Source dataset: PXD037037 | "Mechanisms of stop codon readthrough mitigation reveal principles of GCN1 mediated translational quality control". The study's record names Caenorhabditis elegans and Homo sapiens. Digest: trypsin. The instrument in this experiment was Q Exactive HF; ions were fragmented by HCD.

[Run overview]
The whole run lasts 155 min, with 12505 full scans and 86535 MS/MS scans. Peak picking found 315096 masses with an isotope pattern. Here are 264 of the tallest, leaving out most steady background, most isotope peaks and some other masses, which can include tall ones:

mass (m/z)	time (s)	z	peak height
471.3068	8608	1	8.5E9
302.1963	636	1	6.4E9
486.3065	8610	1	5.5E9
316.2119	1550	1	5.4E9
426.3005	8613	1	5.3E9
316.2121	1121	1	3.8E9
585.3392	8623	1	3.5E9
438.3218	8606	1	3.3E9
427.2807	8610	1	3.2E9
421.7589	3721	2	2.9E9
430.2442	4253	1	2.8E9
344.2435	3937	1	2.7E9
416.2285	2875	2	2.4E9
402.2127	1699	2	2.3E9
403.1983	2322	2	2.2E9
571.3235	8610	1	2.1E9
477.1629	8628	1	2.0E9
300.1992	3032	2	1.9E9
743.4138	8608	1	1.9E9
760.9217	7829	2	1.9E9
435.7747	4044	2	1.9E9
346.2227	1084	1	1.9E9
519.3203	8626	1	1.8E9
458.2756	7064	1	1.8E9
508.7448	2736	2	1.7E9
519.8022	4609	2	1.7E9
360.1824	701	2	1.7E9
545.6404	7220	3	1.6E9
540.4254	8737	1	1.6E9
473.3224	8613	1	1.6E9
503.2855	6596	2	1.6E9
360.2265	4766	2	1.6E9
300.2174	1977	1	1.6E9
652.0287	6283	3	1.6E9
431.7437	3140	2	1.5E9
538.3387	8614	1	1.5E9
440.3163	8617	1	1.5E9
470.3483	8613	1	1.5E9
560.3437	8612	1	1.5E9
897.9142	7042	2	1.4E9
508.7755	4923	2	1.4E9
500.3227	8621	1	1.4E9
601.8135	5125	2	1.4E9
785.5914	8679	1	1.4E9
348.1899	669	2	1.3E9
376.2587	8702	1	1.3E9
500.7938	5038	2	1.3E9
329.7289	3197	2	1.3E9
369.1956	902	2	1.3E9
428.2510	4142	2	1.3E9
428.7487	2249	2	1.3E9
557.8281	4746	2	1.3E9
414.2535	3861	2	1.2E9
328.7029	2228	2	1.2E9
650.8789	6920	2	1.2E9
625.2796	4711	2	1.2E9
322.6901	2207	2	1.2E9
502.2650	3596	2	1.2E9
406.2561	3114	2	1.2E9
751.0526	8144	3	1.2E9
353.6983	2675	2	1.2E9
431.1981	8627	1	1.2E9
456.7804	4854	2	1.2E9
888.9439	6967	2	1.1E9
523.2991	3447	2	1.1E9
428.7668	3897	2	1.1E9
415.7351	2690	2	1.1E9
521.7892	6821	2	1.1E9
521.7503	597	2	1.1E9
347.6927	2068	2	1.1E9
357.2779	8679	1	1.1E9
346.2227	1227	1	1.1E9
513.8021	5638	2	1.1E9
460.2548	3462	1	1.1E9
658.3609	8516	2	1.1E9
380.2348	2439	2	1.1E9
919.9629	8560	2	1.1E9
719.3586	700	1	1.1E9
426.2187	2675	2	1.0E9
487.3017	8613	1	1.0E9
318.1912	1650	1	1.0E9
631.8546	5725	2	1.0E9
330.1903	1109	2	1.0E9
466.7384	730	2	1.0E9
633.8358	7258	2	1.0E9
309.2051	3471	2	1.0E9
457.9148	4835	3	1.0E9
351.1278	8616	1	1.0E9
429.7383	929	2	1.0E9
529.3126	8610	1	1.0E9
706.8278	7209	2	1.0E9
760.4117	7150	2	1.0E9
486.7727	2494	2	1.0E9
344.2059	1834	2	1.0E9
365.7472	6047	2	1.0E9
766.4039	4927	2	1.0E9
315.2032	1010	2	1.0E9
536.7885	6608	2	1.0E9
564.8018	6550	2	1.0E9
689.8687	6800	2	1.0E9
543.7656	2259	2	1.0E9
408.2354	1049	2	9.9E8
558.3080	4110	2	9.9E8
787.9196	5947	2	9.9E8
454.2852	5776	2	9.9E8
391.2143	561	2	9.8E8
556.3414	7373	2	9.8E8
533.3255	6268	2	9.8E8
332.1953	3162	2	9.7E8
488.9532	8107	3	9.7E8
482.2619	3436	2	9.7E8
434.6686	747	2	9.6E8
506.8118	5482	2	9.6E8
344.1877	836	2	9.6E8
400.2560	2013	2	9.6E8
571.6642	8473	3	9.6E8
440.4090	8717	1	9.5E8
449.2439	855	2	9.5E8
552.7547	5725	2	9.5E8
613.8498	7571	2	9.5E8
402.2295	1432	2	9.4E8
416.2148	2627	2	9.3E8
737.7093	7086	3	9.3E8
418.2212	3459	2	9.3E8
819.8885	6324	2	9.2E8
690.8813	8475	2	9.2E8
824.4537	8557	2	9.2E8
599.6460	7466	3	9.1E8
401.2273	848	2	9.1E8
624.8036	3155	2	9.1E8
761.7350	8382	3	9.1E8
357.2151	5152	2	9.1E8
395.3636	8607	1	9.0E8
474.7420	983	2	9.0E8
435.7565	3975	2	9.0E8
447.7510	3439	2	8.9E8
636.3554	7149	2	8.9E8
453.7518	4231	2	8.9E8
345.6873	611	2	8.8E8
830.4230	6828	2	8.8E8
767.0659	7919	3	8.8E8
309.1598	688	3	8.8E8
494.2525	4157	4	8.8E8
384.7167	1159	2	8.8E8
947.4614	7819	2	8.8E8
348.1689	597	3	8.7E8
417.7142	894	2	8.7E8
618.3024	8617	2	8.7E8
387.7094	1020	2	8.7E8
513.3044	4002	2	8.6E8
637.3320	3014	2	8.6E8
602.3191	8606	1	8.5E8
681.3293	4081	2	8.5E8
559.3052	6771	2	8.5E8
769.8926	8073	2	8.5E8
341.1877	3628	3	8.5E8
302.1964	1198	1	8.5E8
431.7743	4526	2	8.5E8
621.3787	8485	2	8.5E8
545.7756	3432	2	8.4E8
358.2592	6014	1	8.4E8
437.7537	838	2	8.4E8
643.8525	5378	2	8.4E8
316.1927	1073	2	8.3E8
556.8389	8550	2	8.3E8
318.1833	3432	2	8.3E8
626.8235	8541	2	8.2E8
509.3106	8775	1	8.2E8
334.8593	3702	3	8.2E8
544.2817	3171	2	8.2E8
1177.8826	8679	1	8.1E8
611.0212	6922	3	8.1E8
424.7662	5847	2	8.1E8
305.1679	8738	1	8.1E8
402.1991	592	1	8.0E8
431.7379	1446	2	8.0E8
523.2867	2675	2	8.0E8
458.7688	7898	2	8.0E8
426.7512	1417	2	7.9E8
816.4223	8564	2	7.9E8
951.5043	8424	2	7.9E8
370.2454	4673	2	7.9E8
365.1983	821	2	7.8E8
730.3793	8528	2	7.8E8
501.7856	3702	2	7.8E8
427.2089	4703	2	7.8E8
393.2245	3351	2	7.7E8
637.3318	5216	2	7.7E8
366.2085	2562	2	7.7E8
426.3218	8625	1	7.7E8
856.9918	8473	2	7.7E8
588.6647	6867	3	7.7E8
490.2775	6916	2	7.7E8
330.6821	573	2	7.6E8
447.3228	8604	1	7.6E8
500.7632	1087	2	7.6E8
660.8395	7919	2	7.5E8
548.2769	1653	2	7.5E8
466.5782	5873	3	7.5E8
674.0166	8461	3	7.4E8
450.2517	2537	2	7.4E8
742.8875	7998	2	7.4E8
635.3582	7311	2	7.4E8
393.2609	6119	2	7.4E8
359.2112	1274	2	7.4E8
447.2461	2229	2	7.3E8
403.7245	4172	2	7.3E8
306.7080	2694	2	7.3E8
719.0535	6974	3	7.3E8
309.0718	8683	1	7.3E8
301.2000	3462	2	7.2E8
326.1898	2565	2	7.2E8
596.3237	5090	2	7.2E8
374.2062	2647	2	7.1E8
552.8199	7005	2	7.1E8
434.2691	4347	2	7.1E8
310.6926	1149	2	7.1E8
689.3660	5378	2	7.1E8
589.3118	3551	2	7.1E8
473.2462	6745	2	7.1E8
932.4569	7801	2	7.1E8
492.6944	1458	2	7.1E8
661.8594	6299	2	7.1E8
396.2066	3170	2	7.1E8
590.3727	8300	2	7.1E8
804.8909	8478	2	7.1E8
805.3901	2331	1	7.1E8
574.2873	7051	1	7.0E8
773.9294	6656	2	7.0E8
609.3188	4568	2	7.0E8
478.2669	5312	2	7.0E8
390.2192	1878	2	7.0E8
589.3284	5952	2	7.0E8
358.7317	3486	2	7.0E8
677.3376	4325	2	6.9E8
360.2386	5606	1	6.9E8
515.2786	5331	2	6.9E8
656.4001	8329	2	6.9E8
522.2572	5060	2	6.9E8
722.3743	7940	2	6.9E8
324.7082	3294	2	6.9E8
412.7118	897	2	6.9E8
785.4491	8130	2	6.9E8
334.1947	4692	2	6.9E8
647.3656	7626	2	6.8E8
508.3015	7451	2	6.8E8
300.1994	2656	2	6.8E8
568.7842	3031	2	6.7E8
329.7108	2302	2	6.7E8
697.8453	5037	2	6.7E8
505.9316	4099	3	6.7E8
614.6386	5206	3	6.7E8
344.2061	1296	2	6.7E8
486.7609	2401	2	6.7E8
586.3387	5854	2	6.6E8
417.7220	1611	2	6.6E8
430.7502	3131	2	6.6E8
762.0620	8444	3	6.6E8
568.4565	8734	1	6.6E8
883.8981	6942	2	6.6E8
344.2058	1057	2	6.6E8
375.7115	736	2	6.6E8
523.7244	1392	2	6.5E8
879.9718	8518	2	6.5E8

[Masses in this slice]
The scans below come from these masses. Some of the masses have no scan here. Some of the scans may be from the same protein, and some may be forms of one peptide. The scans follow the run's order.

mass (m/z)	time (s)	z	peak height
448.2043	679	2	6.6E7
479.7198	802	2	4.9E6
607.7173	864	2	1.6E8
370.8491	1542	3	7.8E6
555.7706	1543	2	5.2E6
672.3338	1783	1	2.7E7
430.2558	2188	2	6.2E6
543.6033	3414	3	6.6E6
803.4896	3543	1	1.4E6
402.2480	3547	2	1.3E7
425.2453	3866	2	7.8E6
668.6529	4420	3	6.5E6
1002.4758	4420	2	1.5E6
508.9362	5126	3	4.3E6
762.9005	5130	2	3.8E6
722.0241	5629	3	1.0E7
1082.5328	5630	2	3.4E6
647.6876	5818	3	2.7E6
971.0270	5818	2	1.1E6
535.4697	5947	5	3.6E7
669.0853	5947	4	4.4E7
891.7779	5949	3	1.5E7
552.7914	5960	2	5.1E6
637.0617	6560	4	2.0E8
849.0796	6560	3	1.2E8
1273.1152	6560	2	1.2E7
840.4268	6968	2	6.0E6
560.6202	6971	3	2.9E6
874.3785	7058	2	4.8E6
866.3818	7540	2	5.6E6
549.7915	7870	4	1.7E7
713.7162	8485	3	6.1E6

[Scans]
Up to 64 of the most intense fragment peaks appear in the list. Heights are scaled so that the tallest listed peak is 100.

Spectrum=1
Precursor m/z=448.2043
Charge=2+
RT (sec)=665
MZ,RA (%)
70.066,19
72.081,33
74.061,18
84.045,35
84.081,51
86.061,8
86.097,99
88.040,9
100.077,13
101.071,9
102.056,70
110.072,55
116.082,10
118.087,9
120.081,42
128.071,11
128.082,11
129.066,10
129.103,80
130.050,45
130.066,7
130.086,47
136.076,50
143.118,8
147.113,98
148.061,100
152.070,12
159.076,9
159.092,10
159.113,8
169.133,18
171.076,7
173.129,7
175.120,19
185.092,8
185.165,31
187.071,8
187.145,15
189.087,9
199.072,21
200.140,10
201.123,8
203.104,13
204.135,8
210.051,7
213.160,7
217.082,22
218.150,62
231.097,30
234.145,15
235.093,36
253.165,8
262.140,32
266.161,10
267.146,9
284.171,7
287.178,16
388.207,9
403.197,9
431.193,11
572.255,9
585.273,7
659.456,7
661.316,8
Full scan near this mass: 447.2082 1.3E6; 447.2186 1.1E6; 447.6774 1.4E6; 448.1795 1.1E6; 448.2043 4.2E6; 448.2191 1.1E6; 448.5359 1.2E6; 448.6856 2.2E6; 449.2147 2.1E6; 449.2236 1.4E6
Candidate: unidentified

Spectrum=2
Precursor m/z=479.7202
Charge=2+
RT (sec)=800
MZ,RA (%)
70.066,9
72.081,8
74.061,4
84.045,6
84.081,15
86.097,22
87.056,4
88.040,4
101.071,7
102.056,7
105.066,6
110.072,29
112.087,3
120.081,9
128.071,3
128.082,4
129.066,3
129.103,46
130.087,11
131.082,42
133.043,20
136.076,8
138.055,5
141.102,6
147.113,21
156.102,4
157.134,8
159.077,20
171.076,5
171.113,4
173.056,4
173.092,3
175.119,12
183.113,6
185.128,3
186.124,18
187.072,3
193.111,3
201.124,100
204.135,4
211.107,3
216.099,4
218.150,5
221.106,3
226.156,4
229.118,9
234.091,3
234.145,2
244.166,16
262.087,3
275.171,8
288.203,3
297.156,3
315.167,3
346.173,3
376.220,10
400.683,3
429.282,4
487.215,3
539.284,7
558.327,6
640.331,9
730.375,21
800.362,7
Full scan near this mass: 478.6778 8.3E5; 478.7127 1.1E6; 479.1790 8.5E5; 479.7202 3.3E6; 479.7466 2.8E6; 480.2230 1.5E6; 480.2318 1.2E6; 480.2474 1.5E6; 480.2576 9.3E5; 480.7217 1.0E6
Candidate: SAC[+57.0215]TYTGAK
Est. probability: 99%
Marked peaks:
* 201.12 = y2-NH3
* 129.10 = y1-H2O
* 131.08 = a2
* 147.11 = y1
* 133.04 = imm. C(cam)
* 159.08 = b2
* 84.08 = imm. K-NH3
* 130.09 = y1-NH3
* 376.22 = y4
* 640.33 = y6
* 136.08 = imm. Y
* 275.17 = y3
* 539.28 = y5
* 800.36 = y7
* 218.15 = y2
* 74.06 = imm. T
* 400.68 = y7 2+

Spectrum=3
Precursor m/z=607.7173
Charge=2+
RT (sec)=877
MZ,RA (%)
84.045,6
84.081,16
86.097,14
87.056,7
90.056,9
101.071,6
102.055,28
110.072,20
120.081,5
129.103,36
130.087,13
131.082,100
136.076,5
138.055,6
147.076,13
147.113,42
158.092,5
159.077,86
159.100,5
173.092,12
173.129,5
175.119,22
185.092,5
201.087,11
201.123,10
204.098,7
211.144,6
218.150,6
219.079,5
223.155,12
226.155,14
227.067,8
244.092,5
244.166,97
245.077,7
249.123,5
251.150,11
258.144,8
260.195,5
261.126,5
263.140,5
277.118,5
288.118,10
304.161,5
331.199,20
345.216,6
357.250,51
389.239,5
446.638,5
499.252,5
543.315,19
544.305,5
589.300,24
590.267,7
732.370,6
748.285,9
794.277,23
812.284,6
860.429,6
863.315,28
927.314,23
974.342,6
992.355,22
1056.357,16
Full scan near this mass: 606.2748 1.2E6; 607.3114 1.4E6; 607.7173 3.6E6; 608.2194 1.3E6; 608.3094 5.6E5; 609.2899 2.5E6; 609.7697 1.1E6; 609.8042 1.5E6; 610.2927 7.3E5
Candidate: unidentified

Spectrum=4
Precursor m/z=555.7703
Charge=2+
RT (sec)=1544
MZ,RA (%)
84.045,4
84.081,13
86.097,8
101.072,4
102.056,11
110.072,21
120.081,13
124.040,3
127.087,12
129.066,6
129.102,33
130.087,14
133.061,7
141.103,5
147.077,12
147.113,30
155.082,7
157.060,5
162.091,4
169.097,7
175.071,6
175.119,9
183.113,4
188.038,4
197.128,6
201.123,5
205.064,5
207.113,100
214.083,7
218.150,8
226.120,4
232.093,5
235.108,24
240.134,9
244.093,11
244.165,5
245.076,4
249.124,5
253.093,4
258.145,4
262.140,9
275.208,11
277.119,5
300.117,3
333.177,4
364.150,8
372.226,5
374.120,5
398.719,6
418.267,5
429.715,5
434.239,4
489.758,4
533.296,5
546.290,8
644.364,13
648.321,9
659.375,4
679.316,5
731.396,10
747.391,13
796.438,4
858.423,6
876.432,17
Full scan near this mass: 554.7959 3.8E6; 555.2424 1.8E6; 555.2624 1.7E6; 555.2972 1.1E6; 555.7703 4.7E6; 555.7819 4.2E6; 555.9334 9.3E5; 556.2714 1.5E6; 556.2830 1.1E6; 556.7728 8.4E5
Candidate: SFEVDEEKK
Est. probability: 99%
Marked peaks:
* 207.11 = a2
* 129.10 = y1-H2O
* 147.11 = y1
* 235.11 = b2
* 876.43 = y7
* 130.09 = y1-NH3
* 84.08 = imm. K-NH3
* 120.08 = imm. F
* 747.39 = y6
* 102.06 = imm. E
* 275.21 = y2
* 648.32 = y5
* 364.15 = b3
* 858.42 = y7-H2O
* 429.72 = y7-H2O 2+
* 277.12 = int. FE
* 249.12 = int. FE-CO
* 374.12 = int. DEE
* 533.30 = y4
* 245.08 = int. DE
* 84.05 = imm. E-H2O
* 258.15 = y4-H2O 2+
Another precursor seems to contribute: DQAHLNVADK [z=2] - b2 244.09, y2 262.14, y3 333.18, y5 546.29, y6 659.38, b6 679.32, y7 796.44

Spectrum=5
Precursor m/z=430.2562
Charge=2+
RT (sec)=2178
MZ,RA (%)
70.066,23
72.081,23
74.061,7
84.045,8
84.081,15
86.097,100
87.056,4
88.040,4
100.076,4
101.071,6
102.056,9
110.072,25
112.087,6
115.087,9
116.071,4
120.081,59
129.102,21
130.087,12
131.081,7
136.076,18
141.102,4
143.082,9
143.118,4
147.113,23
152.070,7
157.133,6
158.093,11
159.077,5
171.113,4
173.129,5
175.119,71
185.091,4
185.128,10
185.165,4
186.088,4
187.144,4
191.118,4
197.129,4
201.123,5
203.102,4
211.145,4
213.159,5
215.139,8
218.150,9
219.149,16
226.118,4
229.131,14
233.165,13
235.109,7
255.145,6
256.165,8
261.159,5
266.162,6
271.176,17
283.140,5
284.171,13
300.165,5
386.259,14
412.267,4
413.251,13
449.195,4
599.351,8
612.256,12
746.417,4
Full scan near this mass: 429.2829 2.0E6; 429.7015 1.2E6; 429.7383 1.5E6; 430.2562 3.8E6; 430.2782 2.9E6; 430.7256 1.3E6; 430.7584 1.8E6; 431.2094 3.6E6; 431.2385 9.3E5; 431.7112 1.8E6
Candidate: none found

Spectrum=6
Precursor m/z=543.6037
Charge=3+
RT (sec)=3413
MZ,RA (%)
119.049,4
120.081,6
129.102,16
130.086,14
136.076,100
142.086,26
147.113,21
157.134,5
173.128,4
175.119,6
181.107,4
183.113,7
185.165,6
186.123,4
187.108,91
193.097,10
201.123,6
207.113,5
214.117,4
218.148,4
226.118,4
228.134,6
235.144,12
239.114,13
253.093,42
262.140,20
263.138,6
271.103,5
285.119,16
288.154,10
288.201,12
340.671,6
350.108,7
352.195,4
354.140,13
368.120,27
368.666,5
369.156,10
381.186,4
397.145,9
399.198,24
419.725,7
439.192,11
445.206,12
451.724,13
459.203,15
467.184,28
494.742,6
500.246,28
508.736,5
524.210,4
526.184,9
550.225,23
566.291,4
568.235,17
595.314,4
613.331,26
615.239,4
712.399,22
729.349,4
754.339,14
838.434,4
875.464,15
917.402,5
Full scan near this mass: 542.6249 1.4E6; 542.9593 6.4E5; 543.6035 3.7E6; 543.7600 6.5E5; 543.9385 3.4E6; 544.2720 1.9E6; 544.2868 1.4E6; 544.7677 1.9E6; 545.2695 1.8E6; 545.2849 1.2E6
Candidate: HDDVTK[+58.0055]YVITHDK
Est. probability: 75%
Marked peaks:
* 136.08 = imm. Y
* 253.09 = b2
* 500.25 = y4
* 467.18 = b4
* 368.12 = b3
* 613.33 = y5
* 399.20 = y3
* 550.23 = b5-H2O
* 712.40 = y6
* 147.11 = y1
* 262.14 = y2
* 568.24 = b5
* 129.10 = y1-H2O
* 875.46 = y7
* 459.20 = b7 2+
* 754.34 = b6
* 130.09 = y1-NH3
* 354.14 = int. THD
* 239.11 = int. TH
* 235.14 = int. YV-CO
* 439.19 = a4
* 369.16 = b6-NH3 2+
* 288.15 = int. TK[+58.0055]
* 350.11 = b3-H2O
* 183.11 = int. VT-H2O
* 201.12 = int. VT
* 263.14 = int. YV
* 917.40 = b7
* 368.67 = b6-H2O 2+
* 508.74 = b8 2+
* 381.19 = y3-H2O
* 352.20 = int. ITH
* 173.13 = int. VT-CO
* 595.31 = y5-H2O

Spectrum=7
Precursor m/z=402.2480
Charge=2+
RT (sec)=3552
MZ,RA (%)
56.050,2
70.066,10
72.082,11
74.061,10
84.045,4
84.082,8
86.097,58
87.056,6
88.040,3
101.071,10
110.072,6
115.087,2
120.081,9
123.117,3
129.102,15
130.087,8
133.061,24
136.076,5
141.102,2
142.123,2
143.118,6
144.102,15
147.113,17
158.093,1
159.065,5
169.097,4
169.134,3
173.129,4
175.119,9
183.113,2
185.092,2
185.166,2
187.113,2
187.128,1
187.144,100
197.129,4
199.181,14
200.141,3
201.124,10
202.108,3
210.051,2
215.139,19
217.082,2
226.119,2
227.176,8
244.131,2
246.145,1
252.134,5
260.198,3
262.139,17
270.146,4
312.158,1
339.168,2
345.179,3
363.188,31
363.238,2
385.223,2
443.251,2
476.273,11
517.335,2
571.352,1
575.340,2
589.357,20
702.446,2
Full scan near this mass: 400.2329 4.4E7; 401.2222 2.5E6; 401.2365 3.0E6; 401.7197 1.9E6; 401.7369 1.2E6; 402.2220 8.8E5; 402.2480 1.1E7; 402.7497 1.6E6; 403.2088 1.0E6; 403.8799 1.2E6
Candidate: TLLITDK
Est. probability: 99%
Marked peaks:
* 187.14 = a2
* 86.10 = imm. L/I
* 363.19 = y3
* 589.36 = y5
* 215.14 = b2
* 147.11 = y1
* 262.14 = y2
* 129.10 = y1-H2O
* 199.18 = int. LL-CO
* 476.27 = y4
* 74.06 = a1
* 227.18 = int. LL
* 84.08 = imm. K-NH3
* 130.09 = y1-NH3
* 197.13 = b2-H2O
* 88.04 = imm. D
* 345.18 = y3-H2O
* 443.25 = int. LITD
* 702.45 = y6
* 244.13 = y2-H2O
* 217.08 = int. TD
* 571.35 = y5-H2O

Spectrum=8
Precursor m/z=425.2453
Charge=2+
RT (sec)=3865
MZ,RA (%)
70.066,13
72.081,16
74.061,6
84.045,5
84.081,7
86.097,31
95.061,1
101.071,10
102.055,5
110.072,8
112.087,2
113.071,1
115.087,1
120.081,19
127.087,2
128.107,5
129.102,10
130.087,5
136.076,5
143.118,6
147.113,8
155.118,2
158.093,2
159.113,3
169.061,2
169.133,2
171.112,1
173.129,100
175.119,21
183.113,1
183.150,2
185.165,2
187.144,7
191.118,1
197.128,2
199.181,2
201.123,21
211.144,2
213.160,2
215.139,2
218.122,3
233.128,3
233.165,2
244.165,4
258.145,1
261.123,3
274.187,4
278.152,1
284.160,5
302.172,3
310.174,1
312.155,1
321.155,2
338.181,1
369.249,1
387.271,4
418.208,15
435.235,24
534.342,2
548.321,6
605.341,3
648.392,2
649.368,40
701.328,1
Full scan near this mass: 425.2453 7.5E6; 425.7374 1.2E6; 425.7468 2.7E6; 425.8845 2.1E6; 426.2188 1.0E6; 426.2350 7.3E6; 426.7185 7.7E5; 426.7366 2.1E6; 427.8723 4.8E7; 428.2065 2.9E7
Candidate: TVTIPYR
Est. probability: 99%
Marked peaks:
* 173.13 = a2
* 649.37 = y5
* 86.10 = imm. L/I
* 435.24 = y3
* 175.12 = y1
* 201.12 = b2
* 72.08 = imm. V
* 418.21 = y3-NH3
* 70.07 = imm. P
* 187.14 = int. TI-CO
* 548.32 = y4
* 74.06 = a1
* 284.16 = b3-H2O
* 136.08 = imm. Y
* 302.17 = b3
* 233.13 = int. PY-CO
* 261.12 = int. PY
* 183.15 = int. IP-CO
* 215.14 = int. TI
* 158.09 = y1-NH3
* 112.09 = imm. R-NH3
* 211.14 = int. IP
* 321.16 = y2-NH3
* 197.13 = int. TI-H2O
* 338.18 = y2
* 183.11 = b2-H2O

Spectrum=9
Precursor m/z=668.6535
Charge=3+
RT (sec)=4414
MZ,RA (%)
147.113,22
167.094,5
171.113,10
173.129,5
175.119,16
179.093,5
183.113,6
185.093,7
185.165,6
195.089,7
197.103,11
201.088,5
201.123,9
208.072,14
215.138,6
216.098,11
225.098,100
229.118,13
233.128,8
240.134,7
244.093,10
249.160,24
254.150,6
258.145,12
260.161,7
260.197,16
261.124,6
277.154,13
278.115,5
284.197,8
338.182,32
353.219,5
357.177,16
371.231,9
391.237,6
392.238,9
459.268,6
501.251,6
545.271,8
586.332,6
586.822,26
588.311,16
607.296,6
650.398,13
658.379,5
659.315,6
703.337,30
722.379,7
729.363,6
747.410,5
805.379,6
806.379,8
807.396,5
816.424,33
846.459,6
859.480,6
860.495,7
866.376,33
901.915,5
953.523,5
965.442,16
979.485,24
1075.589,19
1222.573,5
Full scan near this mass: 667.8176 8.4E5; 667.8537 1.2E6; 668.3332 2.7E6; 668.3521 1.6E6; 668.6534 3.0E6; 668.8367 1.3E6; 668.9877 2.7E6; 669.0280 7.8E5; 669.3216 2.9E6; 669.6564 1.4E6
Candidate: SHIYLDAEESHSVM[+15.9949]ELK
Est. probability: 90%
Marked peaks:
* 225.10 = b2
* 338.18 = b3
* 147.11 = y1
* 260.20 = y2
* 197.10 = a2
* 371.23 = y3-H2O
* 722.38 = y6
* 501.25 = b4
* 729.36 = b6
* 658.38 = y6-CH4SO
Another precursor seems to contribute: LDQYLDENAVR [z=2] - y1 175.12, b2 229.12, b3 357.18, y4 459.27, y5 588.31, y6 703.34, y7 816.42, y8 979.49, y10 1222.57

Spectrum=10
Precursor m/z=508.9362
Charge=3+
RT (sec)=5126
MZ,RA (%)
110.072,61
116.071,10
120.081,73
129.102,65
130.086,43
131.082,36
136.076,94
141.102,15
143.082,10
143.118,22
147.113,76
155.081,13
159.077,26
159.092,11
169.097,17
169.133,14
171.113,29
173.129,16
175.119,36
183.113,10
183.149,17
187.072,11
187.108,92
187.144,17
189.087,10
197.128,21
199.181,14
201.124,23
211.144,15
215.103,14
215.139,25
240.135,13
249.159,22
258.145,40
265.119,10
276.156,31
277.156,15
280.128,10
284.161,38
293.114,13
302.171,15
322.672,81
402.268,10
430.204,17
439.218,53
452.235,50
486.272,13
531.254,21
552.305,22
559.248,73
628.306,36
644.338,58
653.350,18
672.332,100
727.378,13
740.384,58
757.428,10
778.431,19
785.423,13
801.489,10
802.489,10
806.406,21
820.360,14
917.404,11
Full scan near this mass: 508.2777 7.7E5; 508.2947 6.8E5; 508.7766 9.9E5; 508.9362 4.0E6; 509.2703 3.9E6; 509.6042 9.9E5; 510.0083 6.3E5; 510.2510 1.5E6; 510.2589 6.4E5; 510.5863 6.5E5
Candidate: SADREIISTLYEK
Est. probability: 99%
Marked peaks:
* 672.33 = b6
* 136.08 = imm. Y
* 147.11 = y1
* 559.25 = b5
* 129.10 = y1-H2O
* 740.38 = y6
* 644.34 = a6
* 439.22 = y3
* 130.09 = y1-NH3
* 258.15 = y2-H2O
* 284.16 = int. IST-H2O
* 131.08 = a2
* 276.16 = y2
* 159.08 = b2
* 552.31 = y4
* 531.25 = a5
* 653.35 = y5
* 430.20 = b4
* 302.17 = int. IST
* 785.42 = b7
* 280.13 = b5 2+

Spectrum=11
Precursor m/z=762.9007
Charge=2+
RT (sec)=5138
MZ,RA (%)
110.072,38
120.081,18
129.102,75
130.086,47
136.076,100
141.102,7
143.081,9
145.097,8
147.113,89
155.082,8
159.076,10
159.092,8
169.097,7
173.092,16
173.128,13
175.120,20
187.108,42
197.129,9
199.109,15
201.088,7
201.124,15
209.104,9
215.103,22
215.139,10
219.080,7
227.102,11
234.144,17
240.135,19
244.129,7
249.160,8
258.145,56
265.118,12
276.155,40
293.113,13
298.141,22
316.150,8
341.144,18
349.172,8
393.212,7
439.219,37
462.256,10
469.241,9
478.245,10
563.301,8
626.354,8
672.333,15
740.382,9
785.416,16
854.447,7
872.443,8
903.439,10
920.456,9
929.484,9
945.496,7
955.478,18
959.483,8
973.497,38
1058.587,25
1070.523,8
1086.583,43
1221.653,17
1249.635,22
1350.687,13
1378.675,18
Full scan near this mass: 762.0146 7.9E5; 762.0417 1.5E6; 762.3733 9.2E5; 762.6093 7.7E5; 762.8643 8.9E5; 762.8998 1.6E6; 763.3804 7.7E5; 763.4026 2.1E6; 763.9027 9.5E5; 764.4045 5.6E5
Same neutral mass as scan 10, in a different charge state and at about the same time. The peaks in common include that scan's b2, b6, b7, y1, y2, y3 and y6.
Candidate: SADREIISTLYEK
Est. probability: 99%
Marked peaks:
* 136.08 = imm. Y
* 147.11 = y1
* 129.10 = y1-H2O
* 258.15 = y2-H2O
* 130.09 = y1-NH3
* 1086.58 = b10
* 276.16 = y2
* 973.50 = b9
* 439.22 = y3
* 1058.59 = a10
* 1249.64 = b11
* 1378.68 = b12
* 955.48 = b9-H2O
* 1221.65 = a11
* 785.42 = b7
* 672.33 = b6
* 201.12 = int. IS
* 1350.69 = a12
* 173.13 = int. IS-CO
* 293.11 = int. YE
* 265.12 = int. YE-CO
* 478.25 = b9-H2O 2+
* 159.08 = b2
* 215.14 = int. TL
* 197.13 = int. TL-H2O
* 740.38 = y6
* 626.35 = y10 2+
* 872.44 = b8
* 393.21 = b7 2+
* 945.50 = a9

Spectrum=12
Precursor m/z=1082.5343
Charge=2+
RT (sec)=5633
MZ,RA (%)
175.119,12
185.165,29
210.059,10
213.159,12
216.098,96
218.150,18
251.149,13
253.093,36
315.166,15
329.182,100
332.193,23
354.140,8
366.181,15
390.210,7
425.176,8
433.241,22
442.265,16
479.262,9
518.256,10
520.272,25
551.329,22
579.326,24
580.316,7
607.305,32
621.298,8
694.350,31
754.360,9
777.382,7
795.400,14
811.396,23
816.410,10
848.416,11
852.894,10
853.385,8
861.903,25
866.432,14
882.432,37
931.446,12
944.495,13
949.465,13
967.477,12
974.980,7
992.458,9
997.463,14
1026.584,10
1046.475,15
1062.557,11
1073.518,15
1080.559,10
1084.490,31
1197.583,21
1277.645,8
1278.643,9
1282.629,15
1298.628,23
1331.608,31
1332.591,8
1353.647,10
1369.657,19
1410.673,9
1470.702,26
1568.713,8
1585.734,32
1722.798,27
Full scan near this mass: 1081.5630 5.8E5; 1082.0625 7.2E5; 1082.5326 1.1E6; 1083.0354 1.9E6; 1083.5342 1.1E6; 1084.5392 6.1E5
Candidate: SQLLHDTATLSDAGFSSTNAK
Est. probability: 99%
Marked peaks:
* 329.18 = b3
* 216.10 = b2
* 882.43 = y9
* 253.09 = int. HD
* 1585.73 = y16
* 607.31 = y6
* 694.35 = b6
* 1084.49 = y11
* 1722.80 = y17
* 1470.70 = y15
* 520.27 = y5
* 861.90 = y17 2+
* 579.33 = b5
* 1298.63 = y13
* 811.40 = y8
* 332.19 = y3
* 433.24 = y4
* 551.33 = a5
* 1197.58 = y12
* 1369.66 = y14
* 218.15 = y2
* 442.27 = b4
* 315.17 = y3-NH3
* 1282.63 = b12
* 1073.52 = parent-H2O 2+
* 997.46 = y10
* 866.43 = b8
* 795.40 = b7
* 251.15 = int. LH
* 949.47 = b9-H2O
* 967.48 = b9
* 848.42 = b8-H2O
* 1062.56 = b10-H2O
* 852.89 = y17-H2O 2+
* 1353.65 = b13
* 1080.56 = b10
* 1410.67 = b14
* 479.26 = int. LLHD
* 853.39 = y17-NH3 2+
* 425.18 = int. HDTA
* 1568.71 = y16-NH3
* 354.14 = int. HDT
* 777.38 = b7-H2O
* 974.98 = y19 2+

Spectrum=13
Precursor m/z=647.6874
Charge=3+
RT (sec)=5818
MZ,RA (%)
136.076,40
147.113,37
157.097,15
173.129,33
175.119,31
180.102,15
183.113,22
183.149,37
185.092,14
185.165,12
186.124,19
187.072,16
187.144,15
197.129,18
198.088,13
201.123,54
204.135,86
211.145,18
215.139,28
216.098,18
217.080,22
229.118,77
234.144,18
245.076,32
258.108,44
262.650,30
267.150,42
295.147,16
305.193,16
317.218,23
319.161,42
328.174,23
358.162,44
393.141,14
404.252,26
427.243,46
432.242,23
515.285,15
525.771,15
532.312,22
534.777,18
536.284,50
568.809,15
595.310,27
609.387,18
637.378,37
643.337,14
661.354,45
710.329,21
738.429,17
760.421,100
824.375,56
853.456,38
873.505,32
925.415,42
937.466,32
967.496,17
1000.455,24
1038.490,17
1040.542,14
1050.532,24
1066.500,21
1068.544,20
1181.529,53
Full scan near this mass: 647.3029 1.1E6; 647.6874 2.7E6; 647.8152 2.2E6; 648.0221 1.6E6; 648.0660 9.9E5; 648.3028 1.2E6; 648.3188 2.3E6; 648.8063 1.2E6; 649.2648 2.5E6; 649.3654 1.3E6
Candidate: GNRVPITDNTIVEQSLGK
Est. probability: 99%
Marked peaks:
* 760.42 = y7
* 204.14 = y2
* 536.28 = y10-NH3 2+
* 427.24 = b4
* 661.35 = y6
* 853.46 = b8
* 147.11 = y1
* 637.38 = b6
* 873.51 = y8
* 262.65 = b5 2+
* 404.25 = y4
* 1050.53 = b10-H2O
* 328.17 = b3
* 317.22 = y3
* 532.31 = y5
* 1068.54 = b10
* 186.12 = y2-H2O
* 609.39 = a6
* 534.78 = b10 2+
* 967.50 = b9
* 738.43 = b7
* 525.77 = b10-H2O 2+
* 515.29 = y5-NH3
* 643.34 = y6-H2O

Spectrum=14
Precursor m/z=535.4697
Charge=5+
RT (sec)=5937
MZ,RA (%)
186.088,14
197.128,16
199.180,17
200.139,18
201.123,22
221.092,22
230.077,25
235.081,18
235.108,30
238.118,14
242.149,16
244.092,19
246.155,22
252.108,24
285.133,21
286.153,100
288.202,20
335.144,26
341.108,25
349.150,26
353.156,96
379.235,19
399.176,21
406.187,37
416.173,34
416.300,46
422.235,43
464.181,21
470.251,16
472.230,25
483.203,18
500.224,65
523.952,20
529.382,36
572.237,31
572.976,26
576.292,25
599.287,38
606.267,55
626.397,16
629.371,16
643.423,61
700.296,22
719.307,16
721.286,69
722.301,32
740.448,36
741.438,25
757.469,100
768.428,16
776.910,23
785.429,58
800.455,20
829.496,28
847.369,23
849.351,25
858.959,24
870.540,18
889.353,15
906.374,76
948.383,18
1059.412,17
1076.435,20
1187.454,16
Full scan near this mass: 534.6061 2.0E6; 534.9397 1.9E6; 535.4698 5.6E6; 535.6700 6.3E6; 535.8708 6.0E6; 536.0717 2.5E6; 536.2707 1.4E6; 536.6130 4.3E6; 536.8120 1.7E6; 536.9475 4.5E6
Candidate: TNHFVEGGDFGNREDQINNLLRK
Est. probability: 90%
Marked peaks:
* 757.47 = y6
* 353.16 = b3
* 500.22 = b4
* 643.42 = y5
* 785.43 = y13 2+
* 416.30 = y3
* 599.29 = b5
* 740.45 = y6-NH3
* 529.38 = y4
* 572.24 = b11-H2O 2+
* 572.98 = y14 3+
* 335.14 = b3-H2O
* 472.23 = a4
* 230.08 = int. GGD
* 858.96 = y14 2+
* 776.91 = y13-NH3 2+
* 399.18 = int. NHF
* 523.95 = y13 3+
* 244.09 = int. EGG
* 379.24 = y6 2+
* 870.54 = y7
* 200.14 = y3-NH3 2+
* 483.20 = b4-NH3
* 626.40 = y5-NH3

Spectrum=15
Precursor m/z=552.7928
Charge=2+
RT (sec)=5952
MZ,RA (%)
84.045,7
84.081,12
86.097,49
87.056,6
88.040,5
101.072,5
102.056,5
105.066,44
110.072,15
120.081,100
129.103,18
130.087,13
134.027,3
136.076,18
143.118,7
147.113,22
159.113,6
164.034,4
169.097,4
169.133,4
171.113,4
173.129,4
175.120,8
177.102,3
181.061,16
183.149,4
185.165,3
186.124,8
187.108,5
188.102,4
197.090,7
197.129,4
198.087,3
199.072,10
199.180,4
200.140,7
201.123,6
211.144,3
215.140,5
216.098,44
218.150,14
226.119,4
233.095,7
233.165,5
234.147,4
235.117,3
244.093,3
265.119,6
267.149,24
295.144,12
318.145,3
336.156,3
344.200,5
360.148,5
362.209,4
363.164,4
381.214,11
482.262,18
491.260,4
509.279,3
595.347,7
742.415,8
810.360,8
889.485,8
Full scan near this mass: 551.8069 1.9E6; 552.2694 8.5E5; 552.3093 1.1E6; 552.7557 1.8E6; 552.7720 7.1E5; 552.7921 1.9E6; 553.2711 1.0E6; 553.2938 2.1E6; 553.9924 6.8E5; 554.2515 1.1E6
Candidate: SQFFITYAK
Est. probability: 99%
Marked peaks:
* 120.08 = imm. F
* 86.10 = imm. L/I
* 216.10 = b2
* 267.15 = int. FF-CO
* 147.11 = y1
* 136.08 = imm. Y
* 129.10 = y1-H2O
* 482.26 = y4
* 218.15 = y2
* 130.09 = y1-NH3
* 295.14 = int. FF
* 84.08 = imm. K-NH3
* 381.21 = y3
* 199.07 = b2-NH3
* 889.49 = y7
* 742.42 = y6
* 595.35 = y5
* 84.05 = imm. Q-NH3
* 200.14 = y2-H2O
* 201.12 = y2-NH3
* 265.12 = int. TY
* 215.14 = int. IT
* 101.07 = imm. Q
* 344.20 = int. FIT-H2O
* 362.21 = int. FIT
* 197.13 = int. IT-H2O
* 188.10 = a2
* 363.16 = b3
* 198.09 = b2-H2O
* 336.16 = int. TYA
* 509.28 = y8 2+
* 318.15 = int. TYA-H2O

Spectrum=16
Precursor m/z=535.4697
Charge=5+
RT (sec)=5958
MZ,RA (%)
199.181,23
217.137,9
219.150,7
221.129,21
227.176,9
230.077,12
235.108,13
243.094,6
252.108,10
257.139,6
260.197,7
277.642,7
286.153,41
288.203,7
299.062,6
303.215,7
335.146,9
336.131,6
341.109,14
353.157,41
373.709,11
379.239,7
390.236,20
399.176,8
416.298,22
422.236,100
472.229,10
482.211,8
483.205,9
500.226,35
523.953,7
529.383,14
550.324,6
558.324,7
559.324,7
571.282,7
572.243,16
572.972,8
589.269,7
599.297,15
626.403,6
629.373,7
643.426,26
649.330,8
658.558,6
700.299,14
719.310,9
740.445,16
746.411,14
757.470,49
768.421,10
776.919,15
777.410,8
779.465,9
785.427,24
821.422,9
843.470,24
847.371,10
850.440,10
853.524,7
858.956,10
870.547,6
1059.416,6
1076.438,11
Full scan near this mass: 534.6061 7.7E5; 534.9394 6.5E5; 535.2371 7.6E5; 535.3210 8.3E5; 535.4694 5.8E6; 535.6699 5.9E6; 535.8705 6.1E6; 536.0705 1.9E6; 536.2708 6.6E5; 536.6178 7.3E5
The same precursor as scan 14 and at about the same time. Recurring here: that scan's y5, y6, y6 2+, y7, y13 2+, y13 3+, y14 2+ and y14 3+.
Candidate: TNHFVEGGDFGNREDQINNLLRK
Est. probability: 99%
Marked peaks:
* 757.47 = y6
* 353.16 = b3
* 286.15 = int. RE
* 500.23 = b4
* 643.43 = y5
* 785.43 = y13 2+
* 199.18 = int. LL-CO
* 416.30 = y3
* 572.24 = b11-H2O 2+
* 740.45 = y6-NH3
* 776.92 = y13-NH3 2+
* 599.30 = b5
* 529.38 = y4
* 230.08 = int. GGD
* 252.11 = int. NH
* 858.96 = y14 2+
* 850.44 = y14-NH3 2+
* 472.23 = a4
* 227.18 = int. LL
* 335.15 = b3-H2O
* 399.18 = int. NHF
* 482.21 = b4-H2O
* 649.33 = y17 3+
* 572.97 = y14 3+
* 853.52 = y7-NH3
* 523.95 = y13 3+
* 303.22 = y2
* 379.24 = y6 2+
* 626.40 = y5-NH3
* 336.13 = b3-NH3
* 870.55 = y7

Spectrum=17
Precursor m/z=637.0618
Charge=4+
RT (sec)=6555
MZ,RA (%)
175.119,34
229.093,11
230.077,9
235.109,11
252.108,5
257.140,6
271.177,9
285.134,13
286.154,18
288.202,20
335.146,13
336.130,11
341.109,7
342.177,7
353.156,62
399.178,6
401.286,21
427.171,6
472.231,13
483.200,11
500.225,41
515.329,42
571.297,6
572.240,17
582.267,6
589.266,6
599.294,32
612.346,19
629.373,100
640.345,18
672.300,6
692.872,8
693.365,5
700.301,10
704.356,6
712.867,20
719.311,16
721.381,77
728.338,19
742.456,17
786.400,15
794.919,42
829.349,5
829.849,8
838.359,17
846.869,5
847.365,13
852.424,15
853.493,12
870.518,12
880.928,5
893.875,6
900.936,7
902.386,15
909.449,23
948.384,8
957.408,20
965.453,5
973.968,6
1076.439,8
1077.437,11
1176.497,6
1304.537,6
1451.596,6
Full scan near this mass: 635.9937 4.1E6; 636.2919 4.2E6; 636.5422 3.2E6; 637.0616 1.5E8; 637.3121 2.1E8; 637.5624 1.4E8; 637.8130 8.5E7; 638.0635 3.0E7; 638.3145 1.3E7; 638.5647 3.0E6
Against scan 14, this peptide measures about 128.09 Da lighter. Recurring here: scan 14's b3, b4 and b5. Shifted by that mass: scan 14's y3 to 288.20 (y2 here), y4 to 401.29 (y3 here), y5 to 515.33 (y4 here), y6 to 629.37 (y5 here), y7 to 742.46 (y6 here).
Candidate: TNHFVEGGDFGNREDQINNLLR
Est. probability: 99%
Marked peaks:
* 629.37 = y5
* 721.38 = y12 2+
* 353.16 = b3
* 794.92 = y13 2+
* 515.33 = y4
* 500.23 = b4
* 175.12 = y1
* 599.29 = b5
* 909.45 = y16 2+
* 401.29 = y3
* 288.20 = y2
* 957.41 = b9
* 712.87 = y12-NH3 2+
* 728.34 = b6
* 612.35 = y5-NH3
* 286.15 = int. RE
* 742.46 = y6
* 572.24 = b11-H2O 2+
* 838.36 = b15 2+
* 786.40 = y13-NH3 2+
* 852.42 = y14 2+
* 902.39 = b16 2+
* 335.15 = b3-H2O
* 285.13 = int. HF
* 472.23 = a4
* 853.49 = y7-NH3
* 870.52 = y7
* 336.13 = b3-NH3
* 229.09 = int. NN
* 483.20 = b4-NH3
* 271.18 = y2-NH3
* 230.08 = int. GGD
* 692.87 = y11 2+
* 829.85 = b15-NH3 2+
* 342.18 = int. INN
* 900.94 = y16-NH3 2+
* 399.18 = int. NHF
* 571.30 = a5
* 893.88 = b16-NH3 2+
* 582.27 = b5-NH3
* 257.14 = int. HF-CO
* 973.97 = y17 2+
* 252.11 = int. NH
* 880.93 = y15 2+
* 965.45 = y17-NH3 2+
* 829.35 = b15-H2O 2+

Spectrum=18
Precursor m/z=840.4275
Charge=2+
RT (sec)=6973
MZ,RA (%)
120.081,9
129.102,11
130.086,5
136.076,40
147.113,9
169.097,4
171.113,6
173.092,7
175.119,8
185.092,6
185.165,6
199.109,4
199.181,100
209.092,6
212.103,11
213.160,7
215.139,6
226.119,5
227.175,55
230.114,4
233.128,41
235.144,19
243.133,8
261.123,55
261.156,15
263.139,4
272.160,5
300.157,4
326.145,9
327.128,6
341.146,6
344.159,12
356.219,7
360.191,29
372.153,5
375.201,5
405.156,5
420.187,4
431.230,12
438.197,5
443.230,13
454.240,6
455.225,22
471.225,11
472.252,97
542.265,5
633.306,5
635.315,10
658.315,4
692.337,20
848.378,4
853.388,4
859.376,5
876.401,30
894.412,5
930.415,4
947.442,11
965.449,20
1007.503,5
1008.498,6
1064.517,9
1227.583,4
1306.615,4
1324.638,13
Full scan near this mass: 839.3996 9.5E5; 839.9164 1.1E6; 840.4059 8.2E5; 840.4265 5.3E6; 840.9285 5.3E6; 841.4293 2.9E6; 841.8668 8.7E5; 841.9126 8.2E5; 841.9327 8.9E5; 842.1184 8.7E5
Candidate: IIEPYVAW[+15.9949]GYPNNK
Est. probability: 90%
Marked peaks:
* 199.18 = a2
* 472.25 = y4
* 261.12 = int. PY
* 227.18 = b2
* 233.13 = int. PY-CO
* 136.08 = imm. Y
* 360.19 = int. PYV
* 455.23 = y4-NH3
* 692.34 = y6
* 965.45 = y8
* 235.14 = int. YV-CO
* 261.16 = y2
* 1324.64 = y11
* 431.23 = int. PYVA
* 212.10 = int. PN
* 129.10 = y1-H2O
* 635.32 = y5
* 1064.52 = y9
* 326.15 = int. PNN
* 147.11 = y1
* 243.13 = int. IE
* 356.22 = b3
* 171.11 = int. VA
* 454.24 = y4-H2O
* 215.14 = int. IE-CO
* 375.20 = y3
* 894.41 = y7
* 633.31 = int. PYVAW[+15.9949]
* 130.09 = y1-NH3
* 1227.58 = y10
* 263.14 = int. YV

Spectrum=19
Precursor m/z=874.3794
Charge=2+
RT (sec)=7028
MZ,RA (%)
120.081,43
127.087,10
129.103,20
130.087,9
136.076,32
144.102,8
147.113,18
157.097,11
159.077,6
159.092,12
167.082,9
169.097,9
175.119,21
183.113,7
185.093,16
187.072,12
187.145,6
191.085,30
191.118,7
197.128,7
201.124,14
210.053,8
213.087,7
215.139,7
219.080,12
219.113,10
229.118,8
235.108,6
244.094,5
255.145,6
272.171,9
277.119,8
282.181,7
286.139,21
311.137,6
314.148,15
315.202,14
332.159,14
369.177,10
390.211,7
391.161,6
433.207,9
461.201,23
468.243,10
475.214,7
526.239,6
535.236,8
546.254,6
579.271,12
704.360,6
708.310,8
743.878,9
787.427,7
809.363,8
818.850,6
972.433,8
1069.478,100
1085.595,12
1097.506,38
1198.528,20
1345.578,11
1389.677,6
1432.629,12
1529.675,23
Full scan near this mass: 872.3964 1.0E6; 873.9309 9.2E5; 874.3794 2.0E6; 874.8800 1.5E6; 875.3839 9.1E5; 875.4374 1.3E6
Candidate: M[+15.9949]APSFEPYTEFC[+57.0215]PR
Est. probability: 99%
Marked peaks:
* 1069.48 = y8
* 120.08 = imm. F
* 136.08 = imm. Y
* 191.09 = a2
* 1529.68 = y12
* 461.20 = int. PSFE
* 175.12 = y1
* 1198.53 = y9
* 185.09 = int. PS
* 314.15 = int. PSF-H2O
* 332.16 = int. PSF
* 1432.63 = y11
* 219.08 = b2
* 579.27 = y4
* 157.10 = int. PS-CO
* 1345.58 = y10
* 167.08 = int. PS-H2O
* 272.17 = y2
* 169.10 = int. AP
* 809.36 = y6
* 277.12 = int. FE
* 535.24 = y8 2+
* 708.31 = y5
* 972.43 = y7
* 255.15 = y2-NH3
* 526.24 = y8-H2O 2+
* 235.11 = int. SF

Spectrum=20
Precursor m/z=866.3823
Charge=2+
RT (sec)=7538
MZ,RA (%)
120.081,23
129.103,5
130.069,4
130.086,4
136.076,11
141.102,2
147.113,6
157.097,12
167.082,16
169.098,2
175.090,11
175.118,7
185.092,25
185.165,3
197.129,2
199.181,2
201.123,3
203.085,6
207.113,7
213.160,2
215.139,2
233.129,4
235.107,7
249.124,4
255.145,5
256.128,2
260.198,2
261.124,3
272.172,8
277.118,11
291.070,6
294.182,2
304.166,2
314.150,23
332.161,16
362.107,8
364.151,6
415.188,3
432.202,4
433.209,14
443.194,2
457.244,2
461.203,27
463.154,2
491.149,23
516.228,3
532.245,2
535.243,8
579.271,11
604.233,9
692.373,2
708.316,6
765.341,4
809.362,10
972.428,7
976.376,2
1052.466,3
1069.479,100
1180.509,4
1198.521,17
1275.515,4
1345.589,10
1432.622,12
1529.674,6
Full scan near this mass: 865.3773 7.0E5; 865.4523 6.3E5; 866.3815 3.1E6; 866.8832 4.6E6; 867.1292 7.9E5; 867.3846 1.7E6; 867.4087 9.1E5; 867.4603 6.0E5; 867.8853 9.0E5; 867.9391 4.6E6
Relative to scan 19, the neutral mass is about 15.99 Da lighter. Shared peaks include that scan's y6, y7, y8, y8 2+, y9, y10, y11 and y12. Shifted by that mass: that scan's b2 to 203.09.
Candidate: MAPSFEPYTEFC[+57.0215]PR
Est. probability: 99%
Marked peaks:
* 1069.48 = y8
* 461.20 = int. PSFE
* 185.09 = int. PS
* 314.15 = int. PSF-H2O
* 120.08 = imm. F
* 1198.52 = y9
* 167.08 = int. PS-H2O
* 332.16 = int. PSF
* 157.10 = int. PS-CO
* 1432.62 = y11
* 136.08 = imm. Y
* 277.12 = int. FE
* 175.09 = a2
* 579.27 = y4
* 1345.59 = y10
* 809.36 = y6
* 272.17 = y2
* 535.24 = y8 2+
* 235.11 = int. SF
* 207.11 = int. SF-CO
* 972.43 = y7
* 175.12 = y1
* 708.32 = y5
* 1529.67 = y12
* 203.09 = b2
* 364.15 = int. SFE
* 255.15 = y2-NH3
* 432.20 = y3
* 1180.51 = y9-H2O
* 765.34 = y12 2+
* 233.13 = int. PY-CO
* 249.12 = int. FE-CO
* 261.12 = int. PY
* 516.23 = b5-H2O
* 256.13 = int. APS
* 169.10 = int. AP
* 141.10 = int. AP-CO

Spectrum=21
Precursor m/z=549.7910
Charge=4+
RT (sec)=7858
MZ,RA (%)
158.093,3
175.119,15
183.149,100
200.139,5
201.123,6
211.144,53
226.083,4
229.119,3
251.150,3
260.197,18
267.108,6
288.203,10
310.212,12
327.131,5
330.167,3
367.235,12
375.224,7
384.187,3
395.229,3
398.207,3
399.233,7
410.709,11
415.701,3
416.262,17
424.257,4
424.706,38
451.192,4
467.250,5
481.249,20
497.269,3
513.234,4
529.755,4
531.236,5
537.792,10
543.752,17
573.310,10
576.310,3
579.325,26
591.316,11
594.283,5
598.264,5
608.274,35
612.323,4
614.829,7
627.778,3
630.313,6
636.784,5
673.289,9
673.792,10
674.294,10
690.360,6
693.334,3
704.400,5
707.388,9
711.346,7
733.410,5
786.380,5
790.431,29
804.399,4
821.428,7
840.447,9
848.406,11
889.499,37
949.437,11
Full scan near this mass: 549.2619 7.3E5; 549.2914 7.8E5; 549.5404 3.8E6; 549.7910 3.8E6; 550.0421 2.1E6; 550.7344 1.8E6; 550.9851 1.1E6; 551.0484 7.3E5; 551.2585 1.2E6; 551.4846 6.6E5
Candidate: no peptide assigned

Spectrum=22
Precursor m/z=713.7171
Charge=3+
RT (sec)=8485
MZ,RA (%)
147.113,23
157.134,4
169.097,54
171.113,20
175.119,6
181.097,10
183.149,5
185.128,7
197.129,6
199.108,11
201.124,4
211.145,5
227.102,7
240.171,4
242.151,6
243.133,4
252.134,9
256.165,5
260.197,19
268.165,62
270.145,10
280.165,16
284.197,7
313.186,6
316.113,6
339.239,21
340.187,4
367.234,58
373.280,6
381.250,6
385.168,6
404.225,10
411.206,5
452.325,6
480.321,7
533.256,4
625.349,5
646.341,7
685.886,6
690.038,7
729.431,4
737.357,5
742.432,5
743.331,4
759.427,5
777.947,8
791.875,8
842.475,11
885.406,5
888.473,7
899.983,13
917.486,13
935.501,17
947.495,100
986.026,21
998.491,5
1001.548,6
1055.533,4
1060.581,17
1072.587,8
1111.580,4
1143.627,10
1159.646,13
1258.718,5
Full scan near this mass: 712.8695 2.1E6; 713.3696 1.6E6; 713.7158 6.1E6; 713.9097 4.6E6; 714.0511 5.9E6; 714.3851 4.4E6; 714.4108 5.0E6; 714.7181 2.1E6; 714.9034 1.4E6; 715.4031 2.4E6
Candidate: APTADEAIGNLRDAEELLIK
Est. probability: 99%
Marked peaks:
* 169.10 = b2
* 147.11 = y1
* 986.03 = y18 2+
* 260.20 = y2
* 935.50 = y17 2+
* 899.98 = y16 2+
* 842.48 = y15 2+
* 270.15 = b3
* 252.13 = b3-H2O
* 777.95 = y14 2+
* 690.04 = y19 3+
* 316.11 = int. ADE
* 685.89 = y12 2+
* 242.15 = a3
* 373.28 = y3
* 742.43 = y13 2+
Another precursor seems to contribute: VAIAALEILQEEK [z=2] - b2 171.11, b3 284.20, y4 533.26, y5 646.34, y6 759.43, y7 888.47, y8 1001.55, y9 1072.59, y10 1143.63

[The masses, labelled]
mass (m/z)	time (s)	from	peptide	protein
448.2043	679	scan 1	no label	-
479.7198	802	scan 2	SAC[+57.0215]TYTGAK	gmpr-1
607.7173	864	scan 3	no label	-
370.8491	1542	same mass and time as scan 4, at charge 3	SFEVDEEKK	rps-6
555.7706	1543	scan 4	SFEVDEEKK	rps-6
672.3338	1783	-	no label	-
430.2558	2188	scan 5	no label	-
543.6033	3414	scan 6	HDDVTK[+58.0055]YVITHDK (uncertain)	rps-6, if the peptide is right
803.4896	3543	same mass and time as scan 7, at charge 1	TLLITDK	hphd-1
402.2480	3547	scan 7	TLLITDK	hphd-1
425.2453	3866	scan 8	TVTIPYR	gmpr-1
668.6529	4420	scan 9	SHIYLDAEESHSVM[+15.9949]ELK	elb-1
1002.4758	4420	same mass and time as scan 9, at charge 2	SHIYLDAEESHSVM[+15.9949]ELK	elb-1
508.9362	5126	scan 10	SADREIISTLYEK	hphd-1
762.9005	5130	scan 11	SADREIISTLYEK	hphd-1
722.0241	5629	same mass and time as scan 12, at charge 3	SQLLHDTATLSDAGFSSTNAK	elb-1
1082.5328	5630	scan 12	SQLLHDTATLSDAGFSSTNAK	elb-1
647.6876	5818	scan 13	GNRVPITDNTIVEQSLGK	rpl-7
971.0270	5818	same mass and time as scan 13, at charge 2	GNRVPITDNTIVEQSLGK	rpl-7
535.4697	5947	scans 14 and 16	TNHFVEGGDFGNREDQINNLLRK	rpl-7
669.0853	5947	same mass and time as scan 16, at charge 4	TNHFVEGGDFGNREDQINNLLRK	rpl-7
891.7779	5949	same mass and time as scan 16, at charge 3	TNHFVEGGDFGNREDQINNLLRK	rpl-7
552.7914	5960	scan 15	SQFFITYAK	cyn-10
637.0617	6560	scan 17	TNHFVEGGDFGNREDQINNLLR	rpl-7
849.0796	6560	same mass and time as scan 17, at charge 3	TNHFVEGGDFGNREDQINNLLR	rpl-7
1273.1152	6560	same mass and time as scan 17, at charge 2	TNHFVEGGDFGNREDQINNLLR	rpl-7
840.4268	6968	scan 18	IIEPYVAW[+15.9949]GYPNNK	rpl-7
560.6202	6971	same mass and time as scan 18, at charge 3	IIEPYVAW[+15.9949]GYPNNK	rpl-7
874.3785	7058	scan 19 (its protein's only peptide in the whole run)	M[+15.9949]APSFEPYTEFC[+57.0215]PR	LITAF domain-containing protein (Q9XWW3) (rests on one peptide)
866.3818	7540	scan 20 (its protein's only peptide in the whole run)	MAPSFEPYTEFC[+57.0215]PR	LITAF domain-containing protein (Q9XWW3) (rests on one peptide)
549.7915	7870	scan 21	no label	-
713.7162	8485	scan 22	APTADEAIGNLRDAEELLIK	Charged multivesicular body protein 4b (Q21959)

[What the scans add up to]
- Scans 2 and 8: 2 peptides of GMP reductase (gmpr-1, O16294). These scans cover residues 293-299 and 315-323 of its 358 residues.
- Scans 7, 10 and 11: 2 peptides of Hydroxyacid-oxoacid transhydrogenase, mitochondrial (hphd-1, Q9U2M4). These scans cover residues 73-79 and 448-460 of its 465 residues.
- Scans 9 and 12: 2 peptides of RNA polymerase II transcription factor SIII p18 subunit (elb-1, G5ECR7). These scans cover residues 15-31 and 57-77 of its 118 residues.
- Scans 13, 14, 16, 17 and 18: 4 peptides of Large ribosomal subunit protein uL30 (rpl-7, O01802). These scans cover residues 131-144, 160-177 and 220-242 of its 244 residues.